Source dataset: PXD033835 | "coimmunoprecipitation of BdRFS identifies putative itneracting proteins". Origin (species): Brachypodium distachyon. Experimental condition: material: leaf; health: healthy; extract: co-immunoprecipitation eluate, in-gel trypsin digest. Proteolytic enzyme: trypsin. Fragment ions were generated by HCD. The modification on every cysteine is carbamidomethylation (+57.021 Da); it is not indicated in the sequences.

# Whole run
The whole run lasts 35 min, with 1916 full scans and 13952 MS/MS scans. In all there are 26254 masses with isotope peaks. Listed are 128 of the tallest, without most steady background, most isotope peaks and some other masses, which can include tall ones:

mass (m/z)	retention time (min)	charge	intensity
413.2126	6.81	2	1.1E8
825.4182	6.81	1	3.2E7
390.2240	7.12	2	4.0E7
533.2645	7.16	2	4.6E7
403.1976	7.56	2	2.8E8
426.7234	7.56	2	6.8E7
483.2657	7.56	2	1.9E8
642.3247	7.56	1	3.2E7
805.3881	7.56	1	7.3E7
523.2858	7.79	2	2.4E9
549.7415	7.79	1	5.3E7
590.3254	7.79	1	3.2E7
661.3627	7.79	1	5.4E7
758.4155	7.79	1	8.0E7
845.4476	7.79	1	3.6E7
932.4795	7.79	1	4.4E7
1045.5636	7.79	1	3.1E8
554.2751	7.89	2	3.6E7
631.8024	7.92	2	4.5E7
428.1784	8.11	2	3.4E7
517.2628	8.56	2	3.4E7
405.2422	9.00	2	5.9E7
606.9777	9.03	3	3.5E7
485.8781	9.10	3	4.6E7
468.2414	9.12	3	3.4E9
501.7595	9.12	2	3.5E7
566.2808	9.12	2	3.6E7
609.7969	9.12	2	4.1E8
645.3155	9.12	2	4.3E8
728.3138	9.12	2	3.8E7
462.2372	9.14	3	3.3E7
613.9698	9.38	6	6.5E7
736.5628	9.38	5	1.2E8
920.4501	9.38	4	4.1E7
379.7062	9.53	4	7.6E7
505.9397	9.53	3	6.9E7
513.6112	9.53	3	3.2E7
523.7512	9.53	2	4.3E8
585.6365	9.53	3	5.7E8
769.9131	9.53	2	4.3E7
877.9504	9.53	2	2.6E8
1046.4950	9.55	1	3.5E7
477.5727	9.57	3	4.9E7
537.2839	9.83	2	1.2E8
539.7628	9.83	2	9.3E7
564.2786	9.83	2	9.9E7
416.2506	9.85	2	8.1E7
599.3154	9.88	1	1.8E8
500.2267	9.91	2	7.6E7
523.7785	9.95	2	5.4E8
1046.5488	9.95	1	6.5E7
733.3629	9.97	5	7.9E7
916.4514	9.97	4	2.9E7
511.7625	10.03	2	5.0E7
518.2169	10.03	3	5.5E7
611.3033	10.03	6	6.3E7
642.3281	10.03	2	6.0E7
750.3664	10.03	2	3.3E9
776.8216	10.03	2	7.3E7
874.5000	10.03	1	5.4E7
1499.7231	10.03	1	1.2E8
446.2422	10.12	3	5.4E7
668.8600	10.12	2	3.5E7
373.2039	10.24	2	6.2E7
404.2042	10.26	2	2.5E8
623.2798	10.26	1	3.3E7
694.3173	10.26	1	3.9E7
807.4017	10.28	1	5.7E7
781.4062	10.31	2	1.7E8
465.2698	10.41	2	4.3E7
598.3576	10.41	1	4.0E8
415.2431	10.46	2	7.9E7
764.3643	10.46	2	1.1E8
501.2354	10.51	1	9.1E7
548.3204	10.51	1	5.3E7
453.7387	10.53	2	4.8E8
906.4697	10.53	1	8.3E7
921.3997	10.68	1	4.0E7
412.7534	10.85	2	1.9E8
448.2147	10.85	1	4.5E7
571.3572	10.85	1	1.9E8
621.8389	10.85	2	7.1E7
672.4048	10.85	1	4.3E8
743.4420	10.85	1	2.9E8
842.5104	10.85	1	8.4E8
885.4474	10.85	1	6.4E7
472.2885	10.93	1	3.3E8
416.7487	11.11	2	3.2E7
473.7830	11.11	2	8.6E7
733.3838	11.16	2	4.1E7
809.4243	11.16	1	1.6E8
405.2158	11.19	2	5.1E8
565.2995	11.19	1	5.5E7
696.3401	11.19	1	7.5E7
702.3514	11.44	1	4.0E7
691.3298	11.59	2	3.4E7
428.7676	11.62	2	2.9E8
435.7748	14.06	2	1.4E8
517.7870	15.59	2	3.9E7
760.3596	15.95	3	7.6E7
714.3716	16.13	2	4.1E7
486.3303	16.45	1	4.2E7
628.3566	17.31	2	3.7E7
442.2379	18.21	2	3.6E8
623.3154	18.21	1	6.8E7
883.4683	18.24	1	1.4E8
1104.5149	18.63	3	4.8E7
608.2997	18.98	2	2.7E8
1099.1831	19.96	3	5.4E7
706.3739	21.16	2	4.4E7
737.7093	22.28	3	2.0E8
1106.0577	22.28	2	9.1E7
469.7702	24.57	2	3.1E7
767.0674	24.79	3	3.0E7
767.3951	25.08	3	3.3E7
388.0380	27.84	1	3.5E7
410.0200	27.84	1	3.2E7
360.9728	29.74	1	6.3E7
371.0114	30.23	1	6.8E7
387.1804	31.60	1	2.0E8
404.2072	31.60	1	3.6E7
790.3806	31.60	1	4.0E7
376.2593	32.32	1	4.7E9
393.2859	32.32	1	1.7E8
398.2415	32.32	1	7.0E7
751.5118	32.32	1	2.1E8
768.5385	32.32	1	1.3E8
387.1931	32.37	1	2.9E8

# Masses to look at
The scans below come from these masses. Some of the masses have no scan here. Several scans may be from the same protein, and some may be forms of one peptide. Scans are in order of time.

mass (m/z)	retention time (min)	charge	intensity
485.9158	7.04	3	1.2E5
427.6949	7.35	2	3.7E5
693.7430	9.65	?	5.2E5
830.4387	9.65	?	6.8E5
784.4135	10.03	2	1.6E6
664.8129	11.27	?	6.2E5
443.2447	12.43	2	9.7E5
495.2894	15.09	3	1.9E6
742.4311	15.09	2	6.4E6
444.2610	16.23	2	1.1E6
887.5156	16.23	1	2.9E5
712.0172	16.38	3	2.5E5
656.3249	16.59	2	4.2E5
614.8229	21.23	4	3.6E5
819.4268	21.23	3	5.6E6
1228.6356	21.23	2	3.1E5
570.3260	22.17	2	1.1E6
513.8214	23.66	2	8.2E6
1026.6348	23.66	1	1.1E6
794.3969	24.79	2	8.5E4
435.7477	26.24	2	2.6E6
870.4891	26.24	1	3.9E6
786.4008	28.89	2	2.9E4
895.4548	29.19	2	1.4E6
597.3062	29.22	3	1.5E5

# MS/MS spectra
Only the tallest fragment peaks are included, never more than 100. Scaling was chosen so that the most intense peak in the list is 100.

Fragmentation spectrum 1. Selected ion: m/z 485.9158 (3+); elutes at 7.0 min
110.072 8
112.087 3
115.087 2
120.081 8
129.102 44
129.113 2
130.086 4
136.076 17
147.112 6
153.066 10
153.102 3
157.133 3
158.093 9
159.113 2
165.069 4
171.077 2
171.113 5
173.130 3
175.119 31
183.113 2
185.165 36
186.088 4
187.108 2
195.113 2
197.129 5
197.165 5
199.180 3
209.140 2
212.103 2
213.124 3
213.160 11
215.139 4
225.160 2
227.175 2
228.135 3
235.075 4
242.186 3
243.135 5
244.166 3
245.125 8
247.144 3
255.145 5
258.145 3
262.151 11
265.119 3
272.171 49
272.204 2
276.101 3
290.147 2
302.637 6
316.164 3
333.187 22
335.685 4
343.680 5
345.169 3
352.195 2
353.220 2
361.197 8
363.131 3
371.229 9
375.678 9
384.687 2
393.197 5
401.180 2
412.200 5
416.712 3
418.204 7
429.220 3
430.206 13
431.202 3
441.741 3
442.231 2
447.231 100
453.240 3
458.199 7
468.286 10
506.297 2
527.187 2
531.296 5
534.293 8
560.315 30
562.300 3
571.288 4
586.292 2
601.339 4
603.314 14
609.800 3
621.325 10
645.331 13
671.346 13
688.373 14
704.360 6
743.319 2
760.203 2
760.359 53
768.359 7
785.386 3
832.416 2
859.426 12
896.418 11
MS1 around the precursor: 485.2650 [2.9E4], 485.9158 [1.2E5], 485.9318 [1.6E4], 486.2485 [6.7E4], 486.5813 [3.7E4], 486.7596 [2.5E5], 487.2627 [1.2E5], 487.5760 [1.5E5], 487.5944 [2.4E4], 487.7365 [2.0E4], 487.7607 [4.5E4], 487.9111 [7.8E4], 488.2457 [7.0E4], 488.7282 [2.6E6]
Candidates, best first: {"KIEYSM[Oxidation]QLNASR": 0.99}
Protein: Vacuolar ATP synthase subunit E (LOC100841638, A0A0Q3GCU2)
Peak assignments:
112.087  imm R-NH3
129.113  imm R
136.076  imm Y
158.093  y(1)-NH3
175.119  y(1)
186.088  internal-NA
215.139  internal-IE-CO
225.160  b(2)-NH3
228.135  internal-LN
235.075  internal-SM[Oxidation]
242.186  b(2)
243.135  internal-IE
245.125  y(2)-NH3
262.151  y(2)
276.101  internal-M[Oxidation]Q
316.164  y(3)-NH3
333.187  y(3)
335.685  y(6)-H2O(2+)
353.220  b(3)-H2O
363.131  internal-SM[Oxidation]Q
371.229  b(3)
375.678  b(6)-H2O(2+)
384.687  b(6)(2+)
418.204  y(7)(2+)
429.220  y(4)-H2O
430.206  y(4)-NH3
447.231  y(4)
506.297  a(4)
534.293  b(4)
560.315  y(5)
603.314  b(5)-H2O
621.325  b(5)
671.346  y(6)-NH3
688.373  y(6)
704.360  b(6)-CH4SO
768.359  b(6)
832.416  b(7)-CH4SO
896.418  b(7)
Another precursor seems to contribute: IVDNIQDR (2+, m/z 486.76): b(2) 213.160, y(2) 290.147, b(4) 442.231, y(5) 645.331, y(6) 760.359, y(7) 859.426

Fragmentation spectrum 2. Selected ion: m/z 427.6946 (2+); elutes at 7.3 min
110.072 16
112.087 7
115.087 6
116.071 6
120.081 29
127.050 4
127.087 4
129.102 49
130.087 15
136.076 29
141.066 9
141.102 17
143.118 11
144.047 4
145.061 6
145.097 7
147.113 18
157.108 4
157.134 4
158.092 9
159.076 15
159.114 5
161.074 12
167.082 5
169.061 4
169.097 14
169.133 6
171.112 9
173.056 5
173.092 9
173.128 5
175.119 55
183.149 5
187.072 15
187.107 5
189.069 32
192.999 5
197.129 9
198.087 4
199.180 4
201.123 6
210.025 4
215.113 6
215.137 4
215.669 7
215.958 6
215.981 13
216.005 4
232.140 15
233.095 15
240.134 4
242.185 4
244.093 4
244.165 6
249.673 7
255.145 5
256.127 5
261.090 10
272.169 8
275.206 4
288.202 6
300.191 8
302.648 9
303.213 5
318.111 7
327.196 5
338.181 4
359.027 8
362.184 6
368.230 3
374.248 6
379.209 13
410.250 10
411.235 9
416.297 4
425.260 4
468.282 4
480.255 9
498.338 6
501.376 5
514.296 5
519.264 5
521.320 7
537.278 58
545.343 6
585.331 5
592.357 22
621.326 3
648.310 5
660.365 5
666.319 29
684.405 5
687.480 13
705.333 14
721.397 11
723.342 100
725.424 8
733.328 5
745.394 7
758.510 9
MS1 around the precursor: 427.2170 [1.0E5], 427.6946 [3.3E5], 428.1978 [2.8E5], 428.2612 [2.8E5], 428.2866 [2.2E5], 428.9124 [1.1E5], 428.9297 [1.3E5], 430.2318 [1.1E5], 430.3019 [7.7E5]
Candidates, best first: {"MGEGTFGR": 0.99}
Protein: dual-specificity kinase (LOC100822739, I1HP06)
Peak assignments:
112.087  imm R-NH3
120.081  imm F
157.108  y(1)-H2O
158.092  y(1)-NH3
161.074  a(2)
175.119  y(1)
189.069  b(2)
215.113  y(2)-NH3
232.140  y(2)
244.093  internal-GEG
318.111  b(3)
362.184  y(3)-NH3
379.209  y(3)
480.255  y(4)
519.264  y(5)-H2O
537.278  y(5)
648.310  y(6)-H2O
666.319  y(6)
705.333  y(7)-H2O
723.342  y(7)

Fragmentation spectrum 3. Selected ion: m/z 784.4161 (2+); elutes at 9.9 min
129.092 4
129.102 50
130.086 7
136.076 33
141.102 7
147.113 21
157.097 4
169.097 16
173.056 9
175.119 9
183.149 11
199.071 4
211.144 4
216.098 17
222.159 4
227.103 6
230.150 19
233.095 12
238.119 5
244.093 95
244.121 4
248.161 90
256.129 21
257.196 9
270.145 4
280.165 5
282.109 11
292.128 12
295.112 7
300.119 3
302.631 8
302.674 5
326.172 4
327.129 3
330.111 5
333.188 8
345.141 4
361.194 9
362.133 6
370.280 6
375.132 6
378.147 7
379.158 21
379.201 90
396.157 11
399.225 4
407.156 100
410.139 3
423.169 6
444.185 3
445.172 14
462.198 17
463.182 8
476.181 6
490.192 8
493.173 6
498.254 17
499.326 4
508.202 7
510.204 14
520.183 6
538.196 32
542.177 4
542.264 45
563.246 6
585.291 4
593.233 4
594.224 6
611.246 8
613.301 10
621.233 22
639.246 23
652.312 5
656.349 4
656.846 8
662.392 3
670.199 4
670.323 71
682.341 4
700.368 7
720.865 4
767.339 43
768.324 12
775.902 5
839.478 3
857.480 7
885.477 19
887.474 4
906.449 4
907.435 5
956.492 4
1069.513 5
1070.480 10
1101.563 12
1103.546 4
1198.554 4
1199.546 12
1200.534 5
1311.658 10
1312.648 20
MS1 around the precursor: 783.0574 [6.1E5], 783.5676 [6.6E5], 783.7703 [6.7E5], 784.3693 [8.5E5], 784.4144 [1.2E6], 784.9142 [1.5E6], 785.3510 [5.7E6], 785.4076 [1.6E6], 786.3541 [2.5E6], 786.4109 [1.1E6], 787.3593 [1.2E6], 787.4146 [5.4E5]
Candidates, best first: {"KKIEYSMQLNASR": 0.90}
Protein: Vacuolar ATP synthase subunit E (LOC100841638, A0A0Q3GCU2)
Peak assignments:
136.076  imm Y
175.119  y(1)
257.196  b(2)
333.188  y(3)
370.280  b(3)
499.326  b(4)
662.392  b(5)
775.902  precursor-NH3(2+)
906.449  y(8)
1069.513  y(9)
1198.554  y(10)
1311.658  y(11)

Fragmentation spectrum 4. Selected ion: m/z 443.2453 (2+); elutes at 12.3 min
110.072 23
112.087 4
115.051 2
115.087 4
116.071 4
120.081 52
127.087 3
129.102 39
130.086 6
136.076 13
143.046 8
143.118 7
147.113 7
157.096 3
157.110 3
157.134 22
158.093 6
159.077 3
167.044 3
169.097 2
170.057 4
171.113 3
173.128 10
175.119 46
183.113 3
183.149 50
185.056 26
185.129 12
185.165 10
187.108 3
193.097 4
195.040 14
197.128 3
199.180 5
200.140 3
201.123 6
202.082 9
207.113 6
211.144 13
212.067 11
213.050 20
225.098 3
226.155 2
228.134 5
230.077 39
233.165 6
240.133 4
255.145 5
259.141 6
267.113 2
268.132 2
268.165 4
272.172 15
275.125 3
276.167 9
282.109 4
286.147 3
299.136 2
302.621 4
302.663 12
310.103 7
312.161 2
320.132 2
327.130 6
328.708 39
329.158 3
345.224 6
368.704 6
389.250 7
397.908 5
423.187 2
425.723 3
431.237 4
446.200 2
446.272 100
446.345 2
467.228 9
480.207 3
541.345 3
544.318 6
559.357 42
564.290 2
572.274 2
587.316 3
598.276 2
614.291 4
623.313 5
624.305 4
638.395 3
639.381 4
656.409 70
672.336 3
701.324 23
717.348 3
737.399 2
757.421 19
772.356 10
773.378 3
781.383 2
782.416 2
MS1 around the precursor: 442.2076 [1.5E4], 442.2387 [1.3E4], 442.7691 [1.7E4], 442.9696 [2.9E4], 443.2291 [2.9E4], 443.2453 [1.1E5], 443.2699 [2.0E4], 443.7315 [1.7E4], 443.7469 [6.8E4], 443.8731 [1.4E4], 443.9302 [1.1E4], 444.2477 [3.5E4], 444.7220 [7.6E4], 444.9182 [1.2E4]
Candidates, best first: {"NDPLLWK": 0.30, "anything else": 0.70}
Protein: F-box domain-containing protein (LOC100828954, I1IZ14), if the peptide is right
Peak assignments:
129.102  y(1)-H2O
130.086  y(1)-NH3
147.113  y(1)
202.082  a(2)
212.067  b(2)-H2O
213.050  b(2)-NH3
230.077  b(2)
299.136  a(3)
310.103  b(3)-NH3
327.130  b(3)
328.708  y(5)(2+)
423.187  b(4)-NH3
446.272  y(3)
541.345  y(4)-H2O
559.357  y(4)
639.381  y(5)-NH3
656.409  y(5)

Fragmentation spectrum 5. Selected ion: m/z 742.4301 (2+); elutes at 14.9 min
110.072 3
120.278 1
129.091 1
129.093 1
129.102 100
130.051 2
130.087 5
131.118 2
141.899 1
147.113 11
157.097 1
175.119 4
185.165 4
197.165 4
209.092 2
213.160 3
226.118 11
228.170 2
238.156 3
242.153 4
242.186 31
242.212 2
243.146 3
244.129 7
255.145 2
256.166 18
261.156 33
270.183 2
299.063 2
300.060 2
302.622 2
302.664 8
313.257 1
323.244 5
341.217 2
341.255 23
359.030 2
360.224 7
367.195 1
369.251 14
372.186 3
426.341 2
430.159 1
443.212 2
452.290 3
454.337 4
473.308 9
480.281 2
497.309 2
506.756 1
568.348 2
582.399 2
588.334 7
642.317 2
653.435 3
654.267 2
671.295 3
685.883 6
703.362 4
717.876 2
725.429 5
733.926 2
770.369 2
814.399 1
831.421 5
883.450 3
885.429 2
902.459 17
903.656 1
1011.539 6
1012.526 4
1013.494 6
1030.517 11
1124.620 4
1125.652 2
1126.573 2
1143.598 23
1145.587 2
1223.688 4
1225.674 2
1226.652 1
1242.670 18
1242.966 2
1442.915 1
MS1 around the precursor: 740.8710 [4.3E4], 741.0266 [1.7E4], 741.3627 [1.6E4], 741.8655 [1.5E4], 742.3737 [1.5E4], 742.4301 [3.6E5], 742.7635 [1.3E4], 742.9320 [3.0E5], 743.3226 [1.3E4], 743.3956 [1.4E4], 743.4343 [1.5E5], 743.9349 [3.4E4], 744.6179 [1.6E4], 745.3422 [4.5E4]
Candidates, best first: {"IKVLQAQDDLVNK": 0.99}
Protein: Vacuolar ATP synthase subunit E (LOC100841638, A0A0Q3GCU2)
Peak assignments:
129.102  y(1)-H2O
130.087  y(1)-NH3
147.113  y(1)
185.165  internal-VL-CO
213.160  internal-VL
228.170  internal-KV
242.186  b(2)
243.146  y(2)-H2O
244.129  y(2)-NH3
261.156  y(2)
313.257  a(3)
323.244  b(3)-H2O
341.217  internal-VLQ
341.255  b(3)
360.224  y(3)
426.341  a(4)
430.159  internal-AQDD
443.212  internal-DDLV
454.337  b(4)
473.308  y(4)
506.756  y(9)-H2O(2+)
582.399  b(5)
588.334  y(5)
653.435  b(6)
685.883  y(12)(2+)
703.362  y(6)
814.399  y(7)-NH3
831.421  y(7)
885.429  y(8)-NH3
902.459  y(8)
1011.539  b(9)
1013.494  y(9)-NH3
1030.517  y(9)
1124.620  b(10)
1126.573  y(10)-NH3
1143.598  y(10)
1223.688  b(11)
1242.670  y(11)

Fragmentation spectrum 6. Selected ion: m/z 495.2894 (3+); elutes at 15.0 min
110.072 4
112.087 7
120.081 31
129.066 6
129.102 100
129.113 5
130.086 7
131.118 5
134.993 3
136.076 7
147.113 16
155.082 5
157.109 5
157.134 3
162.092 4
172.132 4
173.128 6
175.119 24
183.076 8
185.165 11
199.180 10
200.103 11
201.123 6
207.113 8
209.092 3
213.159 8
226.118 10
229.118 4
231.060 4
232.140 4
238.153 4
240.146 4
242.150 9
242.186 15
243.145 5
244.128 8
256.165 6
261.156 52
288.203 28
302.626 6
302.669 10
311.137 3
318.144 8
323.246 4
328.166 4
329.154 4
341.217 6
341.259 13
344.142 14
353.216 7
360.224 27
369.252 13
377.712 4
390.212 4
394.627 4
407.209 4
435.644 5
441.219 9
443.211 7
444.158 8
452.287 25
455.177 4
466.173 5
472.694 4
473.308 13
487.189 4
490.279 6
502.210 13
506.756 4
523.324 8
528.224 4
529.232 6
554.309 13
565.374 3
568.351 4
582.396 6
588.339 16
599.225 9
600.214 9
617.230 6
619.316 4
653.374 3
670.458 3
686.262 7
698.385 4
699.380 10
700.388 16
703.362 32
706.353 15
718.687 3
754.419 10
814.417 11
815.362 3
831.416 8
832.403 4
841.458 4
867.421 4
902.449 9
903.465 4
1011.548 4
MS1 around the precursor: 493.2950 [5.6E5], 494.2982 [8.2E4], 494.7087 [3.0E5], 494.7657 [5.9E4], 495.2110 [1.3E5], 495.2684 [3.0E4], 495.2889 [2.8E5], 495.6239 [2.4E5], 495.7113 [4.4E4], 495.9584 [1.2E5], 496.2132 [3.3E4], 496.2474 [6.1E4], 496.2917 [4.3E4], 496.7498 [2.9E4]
Same neutral mass as scan 5, in a different charge state and at about the same time. The peaks in common include that scan's y(1), y(2), y(3), y(4), y(5), y(6), y(7) and y(8).
Candidates, best first: {"IKVLQAQDDLVNK": 0.99}
Protein: Vacuolar ATP synthase subunit E (LOC100841638, A0A0Q3GCU2)
Peak assignments:
129.102  y(1)-H2O
130.086  y(1)-NH3
147.113  y(1)
242.186  b(2)
243.145  y(2)-H2O
244.128  y(2)-NH3
261.156  y(2)
323.246  b(3)-H2O
341.217  internal-VLQ
341.259  b(3)
344.142  internal-DDL
360.224  y(3)
407.209  y(7)-H2O(2+)
443.211  internal-DDLV
473.308  y(4)
506.756  y(9)-H2O(2+)
554.309  b(10)-NH3(2+)
565.374  b(5)-NH3
582.396  b(5)
588.339  y(5)
703.362  y(6)
831.416  y(7)
902.449  y(8)
1011.548  b(9)

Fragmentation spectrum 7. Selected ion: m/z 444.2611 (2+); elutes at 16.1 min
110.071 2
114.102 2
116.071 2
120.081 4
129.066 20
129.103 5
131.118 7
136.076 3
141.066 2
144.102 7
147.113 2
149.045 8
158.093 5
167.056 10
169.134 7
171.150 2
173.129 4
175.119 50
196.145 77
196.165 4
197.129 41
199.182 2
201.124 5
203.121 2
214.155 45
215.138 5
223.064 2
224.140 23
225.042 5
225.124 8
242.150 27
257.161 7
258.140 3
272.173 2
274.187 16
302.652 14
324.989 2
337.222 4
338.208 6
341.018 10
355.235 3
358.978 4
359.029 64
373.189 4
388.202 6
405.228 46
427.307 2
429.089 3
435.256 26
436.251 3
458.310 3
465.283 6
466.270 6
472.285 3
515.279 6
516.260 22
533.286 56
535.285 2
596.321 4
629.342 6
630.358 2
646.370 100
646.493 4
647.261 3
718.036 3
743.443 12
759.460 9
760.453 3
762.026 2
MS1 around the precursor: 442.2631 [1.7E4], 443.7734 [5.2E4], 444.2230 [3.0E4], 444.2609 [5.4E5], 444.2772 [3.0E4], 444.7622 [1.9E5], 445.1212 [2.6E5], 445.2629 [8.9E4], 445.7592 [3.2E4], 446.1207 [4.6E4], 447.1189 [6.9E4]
Candidates, best first: {"QILQMVR": 0.99}
Protein: Vacuolar ATP synthase subunit E (LOC100841638, A0A0Q3GCU2)
Peak assignments:
158.093  y(1)-NH3
175.119  y(1)
214.155  a(2)
224.140  b(2)-H2O
225.124  b(2)-NH3
242.150  b(2)
257.161  y(2)-NH3
274.187  y(2)
337.222  b(3)-H2O
338.208  b(3)-NH3
355.235  b(3)
373.189  internal-LQM
388.202  y(3)-NH3
405.228  y(3)
435.256  precursor-H2O(2+)
465.283  b(4)-H2O
466.270  b(4)-NH3
515.279  y(4)-H2O
516.260  y(4)-NH3
533.286  y(4)
596.321  b(5)-H2O
629.342  y(5)-NH3
646.370  y(5)
759.460  y(6)

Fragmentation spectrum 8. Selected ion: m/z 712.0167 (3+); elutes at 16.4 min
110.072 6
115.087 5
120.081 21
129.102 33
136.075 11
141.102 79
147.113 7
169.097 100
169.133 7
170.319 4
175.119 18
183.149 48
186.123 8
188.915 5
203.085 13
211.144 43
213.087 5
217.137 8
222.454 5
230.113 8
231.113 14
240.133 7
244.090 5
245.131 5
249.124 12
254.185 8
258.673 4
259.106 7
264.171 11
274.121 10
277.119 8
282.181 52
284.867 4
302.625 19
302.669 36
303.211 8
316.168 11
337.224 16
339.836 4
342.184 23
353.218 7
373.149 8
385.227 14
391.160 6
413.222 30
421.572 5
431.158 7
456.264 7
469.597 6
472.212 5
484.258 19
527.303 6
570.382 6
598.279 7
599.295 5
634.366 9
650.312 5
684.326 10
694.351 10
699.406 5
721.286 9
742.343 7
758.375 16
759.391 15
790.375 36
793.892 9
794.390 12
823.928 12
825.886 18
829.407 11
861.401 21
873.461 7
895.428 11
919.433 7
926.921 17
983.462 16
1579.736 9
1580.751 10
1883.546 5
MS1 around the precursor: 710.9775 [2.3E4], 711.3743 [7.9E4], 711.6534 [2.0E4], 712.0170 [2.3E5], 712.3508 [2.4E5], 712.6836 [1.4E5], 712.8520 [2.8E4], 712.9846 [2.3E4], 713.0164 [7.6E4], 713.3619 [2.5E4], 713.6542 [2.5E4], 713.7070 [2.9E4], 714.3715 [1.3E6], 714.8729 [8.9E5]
Candidates, best first: none found

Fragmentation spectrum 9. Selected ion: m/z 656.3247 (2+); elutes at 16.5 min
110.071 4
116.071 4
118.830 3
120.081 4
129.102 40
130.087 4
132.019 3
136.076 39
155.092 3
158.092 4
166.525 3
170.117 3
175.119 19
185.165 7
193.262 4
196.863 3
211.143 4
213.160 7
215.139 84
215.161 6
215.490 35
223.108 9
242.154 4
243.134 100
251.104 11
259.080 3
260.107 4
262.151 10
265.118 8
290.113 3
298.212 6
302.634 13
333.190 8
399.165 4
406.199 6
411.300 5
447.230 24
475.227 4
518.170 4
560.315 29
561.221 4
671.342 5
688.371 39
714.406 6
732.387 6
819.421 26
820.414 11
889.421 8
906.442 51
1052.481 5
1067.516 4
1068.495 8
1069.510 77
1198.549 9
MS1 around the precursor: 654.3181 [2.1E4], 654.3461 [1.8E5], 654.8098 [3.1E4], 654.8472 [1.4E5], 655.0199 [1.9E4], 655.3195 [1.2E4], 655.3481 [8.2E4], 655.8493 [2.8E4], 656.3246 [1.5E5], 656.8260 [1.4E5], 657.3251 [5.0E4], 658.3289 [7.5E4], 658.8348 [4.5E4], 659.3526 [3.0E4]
Relative to scan 3, the neutral mass is about 256.18 Da lighter. Shared peaks include scan 3's y(1), y(3), y(8), y(9) and y(10). Moved by the same mass: that scan's b(5) to 406.199 (b(3) here).
Candidates, best first: {"IEYSMQLNASR": 0.99}
Protein: Vacuolar ATP synthase subunit E (LOC100841638, A0A0Q3GCU2)
Peak assignments:
136.076  imm Y
158.092  y(1)-NH3
175.119  y(1)
215.139  a(2)
223.108  internal-YS-CO
243.134  b(2)
251.104  internal-YS
260.107  internal-MQ
262.151  y(2)
333.190  y(3)
406.199  b(3)
447.230  y(4)
475.227  b(4)-H2O
560.315  y(5)
671.342  y(6)-NH3
688.371  y(6)
819.421  y(7)
889.421  y(8)-NH3
906.442  y(8)
1052.481  y(9)-NH3
1069.510  y(9)
1198.549  y(10)

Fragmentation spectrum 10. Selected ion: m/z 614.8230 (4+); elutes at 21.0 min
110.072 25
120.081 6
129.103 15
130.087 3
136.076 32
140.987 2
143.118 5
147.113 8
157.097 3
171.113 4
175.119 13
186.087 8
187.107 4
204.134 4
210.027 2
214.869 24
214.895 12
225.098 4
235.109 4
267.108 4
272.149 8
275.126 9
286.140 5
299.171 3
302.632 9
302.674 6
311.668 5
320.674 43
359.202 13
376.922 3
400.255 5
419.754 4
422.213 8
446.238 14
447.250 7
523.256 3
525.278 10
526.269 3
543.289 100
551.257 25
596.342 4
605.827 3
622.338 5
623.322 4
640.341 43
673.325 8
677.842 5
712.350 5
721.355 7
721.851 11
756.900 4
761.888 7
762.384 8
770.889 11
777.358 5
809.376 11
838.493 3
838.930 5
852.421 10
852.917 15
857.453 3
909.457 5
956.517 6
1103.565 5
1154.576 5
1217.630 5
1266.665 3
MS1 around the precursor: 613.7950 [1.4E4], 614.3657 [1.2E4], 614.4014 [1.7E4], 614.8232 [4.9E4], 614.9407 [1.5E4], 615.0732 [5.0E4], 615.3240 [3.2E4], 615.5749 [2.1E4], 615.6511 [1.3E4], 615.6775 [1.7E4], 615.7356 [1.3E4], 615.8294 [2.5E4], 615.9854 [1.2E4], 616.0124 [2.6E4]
Candidates, best first: {"ANVHEPEILVDHSVYLPPSPSR": 0.99}
Protein: Vacuolar ATP synthase subunit E (LOC100841638, A0A0Q3GCU2)
Peak assignments:
110.072  imm H
136.076  imm Y
175.119  y(1)
186.087  b(2)
187.107  internal-SV
225.098  internal-HS
267.108  internal-HE
272.149  y(5)(2+)
311.668  y(6)-H2O(2+)
320.674  y(6)(2+)
359.202  y(3)
422.213  b(4)
446.238  y(4)
525.278  y(5)-H2O
526.269  y(5)-NH3
543.289  y(5)
551.257  b(5)
622.338  y(6)-H2O
623.322  y(6)-NH3
640.341  y(6)
677.842  b(12)(2+)
712.350  b(13)-H2O(2+)
721.355  b(13)(2+)
721.851  b(13)(2+) iso1
761.888  b(14)-H2O(2+)
762.384  b(14)-NH3(2+)
770.889  b(14)(2+)
777.358  b(7)
852.421  b(15)(2+)
852.917  b(15)(2+) iso1
1217.630  b(11)

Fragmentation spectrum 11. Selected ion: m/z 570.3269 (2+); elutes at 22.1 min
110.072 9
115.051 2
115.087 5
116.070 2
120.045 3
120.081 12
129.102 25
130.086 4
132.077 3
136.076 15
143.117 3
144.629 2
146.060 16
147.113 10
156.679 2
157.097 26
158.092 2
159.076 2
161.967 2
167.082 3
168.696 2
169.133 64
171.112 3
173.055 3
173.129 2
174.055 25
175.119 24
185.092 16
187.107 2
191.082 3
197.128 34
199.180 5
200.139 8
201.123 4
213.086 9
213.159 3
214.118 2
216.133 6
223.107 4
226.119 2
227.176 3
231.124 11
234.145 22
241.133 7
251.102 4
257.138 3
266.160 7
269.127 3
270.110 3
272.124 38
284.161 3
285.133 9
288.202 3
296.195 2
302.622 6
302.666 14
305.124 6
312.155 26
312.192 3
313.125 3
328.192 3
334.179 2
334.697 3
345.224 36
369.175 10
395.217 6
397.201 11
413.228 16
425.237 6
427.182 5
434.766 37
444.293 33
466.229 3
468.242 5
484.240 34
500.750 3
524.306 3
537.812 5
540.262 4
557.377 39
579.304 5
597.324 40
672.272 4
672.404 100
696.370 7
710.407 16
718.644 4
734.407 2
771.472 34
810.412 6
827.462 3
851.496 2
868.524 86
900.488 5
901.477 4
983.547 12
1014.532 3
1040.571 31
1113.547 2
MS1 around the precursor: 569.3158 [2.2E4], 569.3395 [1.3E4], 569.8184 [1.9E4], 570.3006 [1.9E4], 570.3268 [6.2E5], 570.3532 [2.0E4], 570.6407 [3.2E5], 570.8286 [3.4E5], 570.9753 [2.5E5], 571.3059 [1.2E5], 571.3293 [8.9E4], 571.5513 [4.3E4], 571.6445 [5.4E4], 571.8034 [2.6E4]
Candidates, best first: {"VGDPVDLVGIR": 0.99}
Protein: Elongation factor Tu (LOC100830133, I1IB68)
Peak assignments:
129.102  a(2)
143.117  internal-GI-CO
157.097  b(2)
158.092  y(1)-NH3
169.133  internal-PV-CO
171.112  internal-GI
173.055  internal-GD
175.119  y(1)
185.092  internal-DP-CO
197.128  internal-PV
213.086  internal-DP
213.159  internal-LV
270.110  internal-GDP
272.124  b(3)
288.202  y(2)
312.155  internal-DPV
345.224  y(3)
369.175  b(4)
425.237  internal-PVDL
427.182  internal-DPVD
434.766  y(8)(2+)
444.293  y(4)
468.242  b(5)
524.306  internal-PVDLV
557.377  y(5)
672.404  y(6)
771.472  y(7)
851.496  y(8)-NH3
868.524  y(8)
983.547  y(9)
1040.571  y(10)

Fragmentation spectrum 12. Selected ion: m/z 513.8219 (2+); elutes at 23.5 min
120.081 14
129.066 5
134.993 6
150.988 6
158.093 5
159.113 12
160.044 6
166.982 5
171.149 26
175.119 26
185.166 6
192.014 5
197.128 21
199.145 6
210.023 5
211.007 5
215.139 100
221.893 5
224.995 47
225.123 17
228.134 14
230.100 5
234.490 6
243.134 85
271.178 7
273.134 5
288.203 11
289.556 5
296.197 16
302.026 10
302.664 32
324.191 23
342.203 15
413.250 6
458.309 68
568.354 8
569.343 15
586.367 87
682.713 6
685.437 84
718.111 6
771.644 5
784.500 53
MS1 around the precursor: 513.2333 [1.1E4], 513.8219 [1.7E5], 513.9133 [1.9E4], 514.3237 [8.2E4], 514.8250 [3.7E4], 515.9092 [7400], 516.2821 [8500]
Candidates, best first: {"ELVVQGLLR": 0.99}
Protein: Vacuolar ATP synthase subunit E (LOC100841638, A0A0Q3GCU2)
Peak assignments:
158.093  y(1)-NH3
171.149  internal-VV-CO
175.119  y(1)
199.145  internal-VV
215.139  a(2)
225.123  b(2)-H2O
228.134  internal-VQ
243.134  b(2)
271.178  y(2)-NH3
288.203  y(2)
324.191  b(3)-H2O
342.203  b(3)
458.309  y(4)
569.343  y(5)-NH3
586.367  y(5)
685.437  y(6)
784.500  y(7)

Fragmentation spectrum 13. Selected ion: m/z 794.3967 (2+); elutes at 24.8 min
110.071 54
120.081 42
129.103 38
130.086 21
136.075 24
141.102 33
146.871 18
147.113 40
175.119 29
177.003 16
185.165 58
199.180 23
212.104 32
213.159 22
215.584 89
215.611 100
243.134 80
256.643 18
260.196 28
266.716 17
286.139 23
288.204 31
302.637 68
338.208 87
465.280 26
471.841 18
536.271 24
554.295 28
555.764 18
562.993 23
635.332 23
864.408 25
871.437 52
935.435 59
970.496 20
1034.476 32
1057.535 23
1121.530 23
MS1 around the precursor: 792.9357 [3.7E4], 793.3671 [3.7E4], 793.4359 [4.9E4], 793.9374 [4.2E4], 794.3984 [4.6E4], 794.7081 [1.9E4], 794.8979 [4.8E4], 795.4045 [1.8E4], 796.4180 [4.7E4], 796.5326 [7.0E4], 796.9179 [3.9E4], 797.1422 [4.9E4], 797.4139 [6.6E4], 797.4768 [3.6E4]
Candidates, best first: {"[Gln->pyro-Glu]-QLLESVAYM[Oxidation]HELR": 0.99}
Protein: dual-specificity kinase (LOC100822739, I1HP06)
Peak assignments:
110.071  imm H
136.075  imm Y
175.119  y(1)
288.204  y(2)
338.208  b(3)
536.271  b(5)-H2O
554.295  y(4)
635.332  b(6)-H2O
864.408  y(6)
871.437  y(7)-CH4SO
935.435  y(7)
1034.476  b(9)
1057.535  y(9)-CH4SO
1121.530  y(9)

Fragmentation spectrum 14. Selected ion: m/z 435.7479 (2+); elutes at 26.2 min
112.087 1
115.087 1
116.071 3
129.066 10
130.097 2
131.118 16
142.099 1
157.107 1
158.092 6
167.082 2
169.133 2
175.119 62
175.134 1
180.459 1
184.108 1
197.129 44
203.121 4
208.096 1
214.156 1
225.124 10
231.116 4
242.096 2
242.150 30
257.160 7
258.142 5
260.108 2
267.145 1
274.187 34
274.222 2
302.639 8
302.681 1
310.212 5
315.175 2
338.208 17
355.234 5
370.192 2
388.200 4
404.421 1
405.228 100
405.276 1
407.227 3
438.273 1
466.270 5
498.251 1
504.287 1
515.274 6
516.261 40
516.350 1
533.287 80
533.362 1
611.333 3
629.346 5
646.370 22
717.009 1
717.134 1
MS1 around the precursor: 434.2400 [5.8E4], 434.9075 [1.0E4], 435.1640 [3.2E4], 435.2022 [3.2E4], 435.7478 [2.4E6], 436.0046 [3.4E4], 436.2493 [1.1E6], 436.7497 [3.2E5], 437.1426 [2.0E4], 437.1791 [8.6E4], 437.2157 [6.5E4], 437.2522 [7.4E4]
Compared with scan 7, the neutral mass is about 17.03 Da lighter. The peaks in common include that scan's y(1), y(2), y(3), y(4) and y(5). Moved by the same mass: that scan's b(2) to 225.124, b(3) to 338.208.
Candidates, best first: {"[Gln->pyro-Glu]-QILQMVR": 0.99}
Protein: Vacuolar ATP synthase subunit E (LOC100841638, A0A0Q3GCU2)
Peak assignments:
112.087  imm R-NH3
157.107  y(1)-H2O
158.092  y(1)-NH3
175.119  y(1)
197.129  a(2)
203.121  internal-MV-CO
208.096  b(2)-NH3
214.156  internal-LQ-CO
225.124  b(2)
231.116  internal-MV
242.150  internal-LQ
257.160  y(2)-NH3
260.108  internal-QM
267.145  y(4)(2+)
274.187  y(2)
310.212  a(3)
315.175  y(5)-NH3(2+)
338.208  b(3)
355.234  internal-ILQ
388.200  y(3)-NH3
405.228  y(3)
438.273  a(4)
466.270  b(4)
515.274  y(4)-H2O
516.261  y(4)-NH3
533.287  y(4)
629.346  y(5)-NH3
646.370  y(5)

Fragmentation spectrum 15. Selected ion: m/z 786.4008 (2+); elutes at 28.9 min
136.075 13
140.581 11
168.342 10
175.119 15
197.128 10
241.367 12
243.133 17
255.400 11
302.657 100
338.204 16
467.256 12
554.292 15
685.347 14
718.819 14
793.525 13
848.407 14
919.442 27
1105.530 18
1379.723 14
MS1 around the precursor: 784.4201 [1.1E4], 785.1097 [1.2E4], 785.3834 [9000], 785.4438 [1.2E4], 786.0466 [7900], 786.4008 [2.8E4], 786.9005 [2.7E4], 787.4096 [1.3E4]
Against scan 13, the neutral mass is about 15.99 Da lighter. Shared peaks include scan 13's b(3) and y(1). Moved by the same mass: that scan's y(6) to 848.407, y(7) to 919.442, y(9) to 1105.530.
Candidates, best first: {"[Gln->pyro-Glu]-QLLESVAYMHELR": 0.99}
Protein: dual-specificity kinase (LOC100822739, I1HP06)
Peak assignments:
136.075  imm Y
175.119  y(1)
197.128  a(2)
243.133  internal-LE
338.204  b(3)
467.256  b(4)
554.292  b(5)
685.347  y(5)
848.407  y(6)
919.442  y(7)
1105.530  y(9)

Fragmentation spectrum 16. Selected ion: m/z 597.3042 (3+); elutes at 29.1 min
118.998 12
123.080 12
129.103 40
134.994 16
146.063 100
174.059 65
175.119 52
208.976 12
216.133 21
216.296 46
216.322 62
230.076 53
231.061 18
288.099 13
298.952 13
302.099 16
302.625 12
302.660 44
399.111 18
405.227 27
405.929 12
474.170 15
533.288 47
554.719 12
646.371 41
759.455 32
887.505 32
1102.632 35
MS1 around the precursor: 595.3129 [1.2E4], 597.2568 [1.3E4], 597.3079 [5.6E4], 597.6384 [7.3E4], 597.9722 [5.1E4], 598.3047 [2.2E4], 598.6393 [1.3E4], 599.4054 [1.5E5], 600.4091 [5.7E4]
Against scan 7, the neutral mass is about 902.38 Da heavier. Recurring here: that scan's y(1), y(3), y(4), y(5) and y(6).
Candidates, best first: {"[Acetyl]-MNDADVSKQILQMVR": 0.99}
Protein: Vacuolar ATP synthase subunit E (LOC100841638, A0A0Q3GCU2)
Peak assignments:
146.063  a(1)
174.059  b(1)
175.119  y(1)
216.133  internal-SK
230.076  internal-ND
288.099  b(2)
302.099  internal-DAD
405.227  y(3)
474.170  b(4)
533.288  y(4)
646.371  y(5)
759.455  y(6)
887.505  y(7)
1102.632  y(9)

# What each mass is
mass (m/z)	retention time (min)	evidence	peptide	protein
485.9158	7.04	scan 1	KIEYSM[Oxidation]QLNASR	Vacuolar ATP synthase subunit E (A0A0Q3GCU2)
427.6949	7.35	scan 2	MGEGTFGR	dual-specificity kinase (I1HP06)
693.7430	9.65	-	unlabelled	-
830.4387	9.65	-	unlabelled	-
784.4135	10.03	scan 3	KKIEYSMQLNASR	Vacuolar ATP synthase subunit E (A0A0Q3GCU2)
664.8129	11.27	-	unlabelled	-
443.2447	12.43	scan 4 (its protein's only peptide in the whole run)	NDPLLWK (only a guess)	F-box domain-containing protein (I1IZ14), if the peptide is right (rests on one peptide)
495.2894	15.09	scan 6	IKVLQAQDDLVNK	Vacuolar ATP synthase subunit E (A0A0Q3GCU2)
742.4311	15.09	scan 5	IKVLQAQDDLVNK	Vacuolar ATP synthase subunit E (A0A0Q3GCU2)
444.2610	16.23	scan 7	QILQMVR	Vacuolar ATP synthase subunit E (A0A0Q3GCU2)
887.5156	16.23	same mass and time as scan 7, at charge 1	QILQMVR	Vacuolar ATP synthase subunit E (A0A0Q3GCU2)
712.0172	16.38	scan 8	unlabelled	-
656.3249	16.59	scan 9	IEYSMQLNASR	Vacuolar ATP synthase subunit E (A0A0Q3GCU2)
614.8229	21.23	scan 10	ANVHEPEILVDHSVYLPPSPSR	Vacuolar ATP synthase subunit E (A0A0Q3GCU2)
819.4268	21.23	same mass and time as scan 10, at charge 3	ANVHEPEILVDHSVYLPPSPSR	Vacuolar ATP synthase subunit E (A0A0Q3GCU2)
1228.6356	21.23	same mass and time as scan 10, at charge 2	ANVHEPEILVDHSVYLPPSPSR	Vacuolar ATP synthase subunit E (A0A0Q3GCU2)
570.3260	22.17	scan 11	VGDPVDLVGIR	Elongation factor Tu (I1IB68)
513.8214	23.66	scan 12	ELVVQGLLR	Vacuolar ATP synthase subunit E (A0A0Q3GCU2)
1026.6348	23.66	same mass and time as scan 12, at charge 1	ELVVQGLLR	Vacuolar ATP synthase subunit E (A0A0Q3GCU2)
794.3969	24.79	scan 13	[Gln->pyro-Glu]-QLLESVAYM[Oxidation]HELR	dual-specificity kinase (I1HP06)
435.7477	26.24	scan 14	[Gln->pyro-Glu]-QILQMVR	Vacuolar ATP synthase subunit E (A0A0Q3GCU2)
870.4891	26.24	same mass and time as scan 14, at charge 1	[Gln->pyro-Glu]-QILQMVR	Vacuolar ATP synthase subunit E (A0A0Q3GCU2)
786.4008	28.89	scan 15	[Gln->pyro-Glu]-QLLESVAYMHELR	dual-specificity kinase (I1HP06)
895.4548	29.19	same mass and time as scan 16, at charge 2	[Acetyl]-MNDADVSKQILQMVR	Vacuolar ATP synthase subunit E (A0A0Q3GCU2)
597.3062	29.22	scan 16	[Acetyl]-MNDADVSKQILQMVR	Vacuolar ATP synthase subunit E (A0A0Q3GCU2)

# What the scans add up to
- Scans 1, 3, 5, 6, 7, 9, 10, 12, 14 and 16: 8 peptides of Vacuolar ATP synthase subunit E (LOC100841638, A0A0Q3GCU2). These scans cover residues 1-15, 66-91, 116-124 and 157-178 of its 227 residues.
- Scans 2, 13 and 15: 2 peptides of dual-specificity kinase (LOC100822739, I1HP06). These scans cover residues 63-70 and 165-177 of its 388 residues.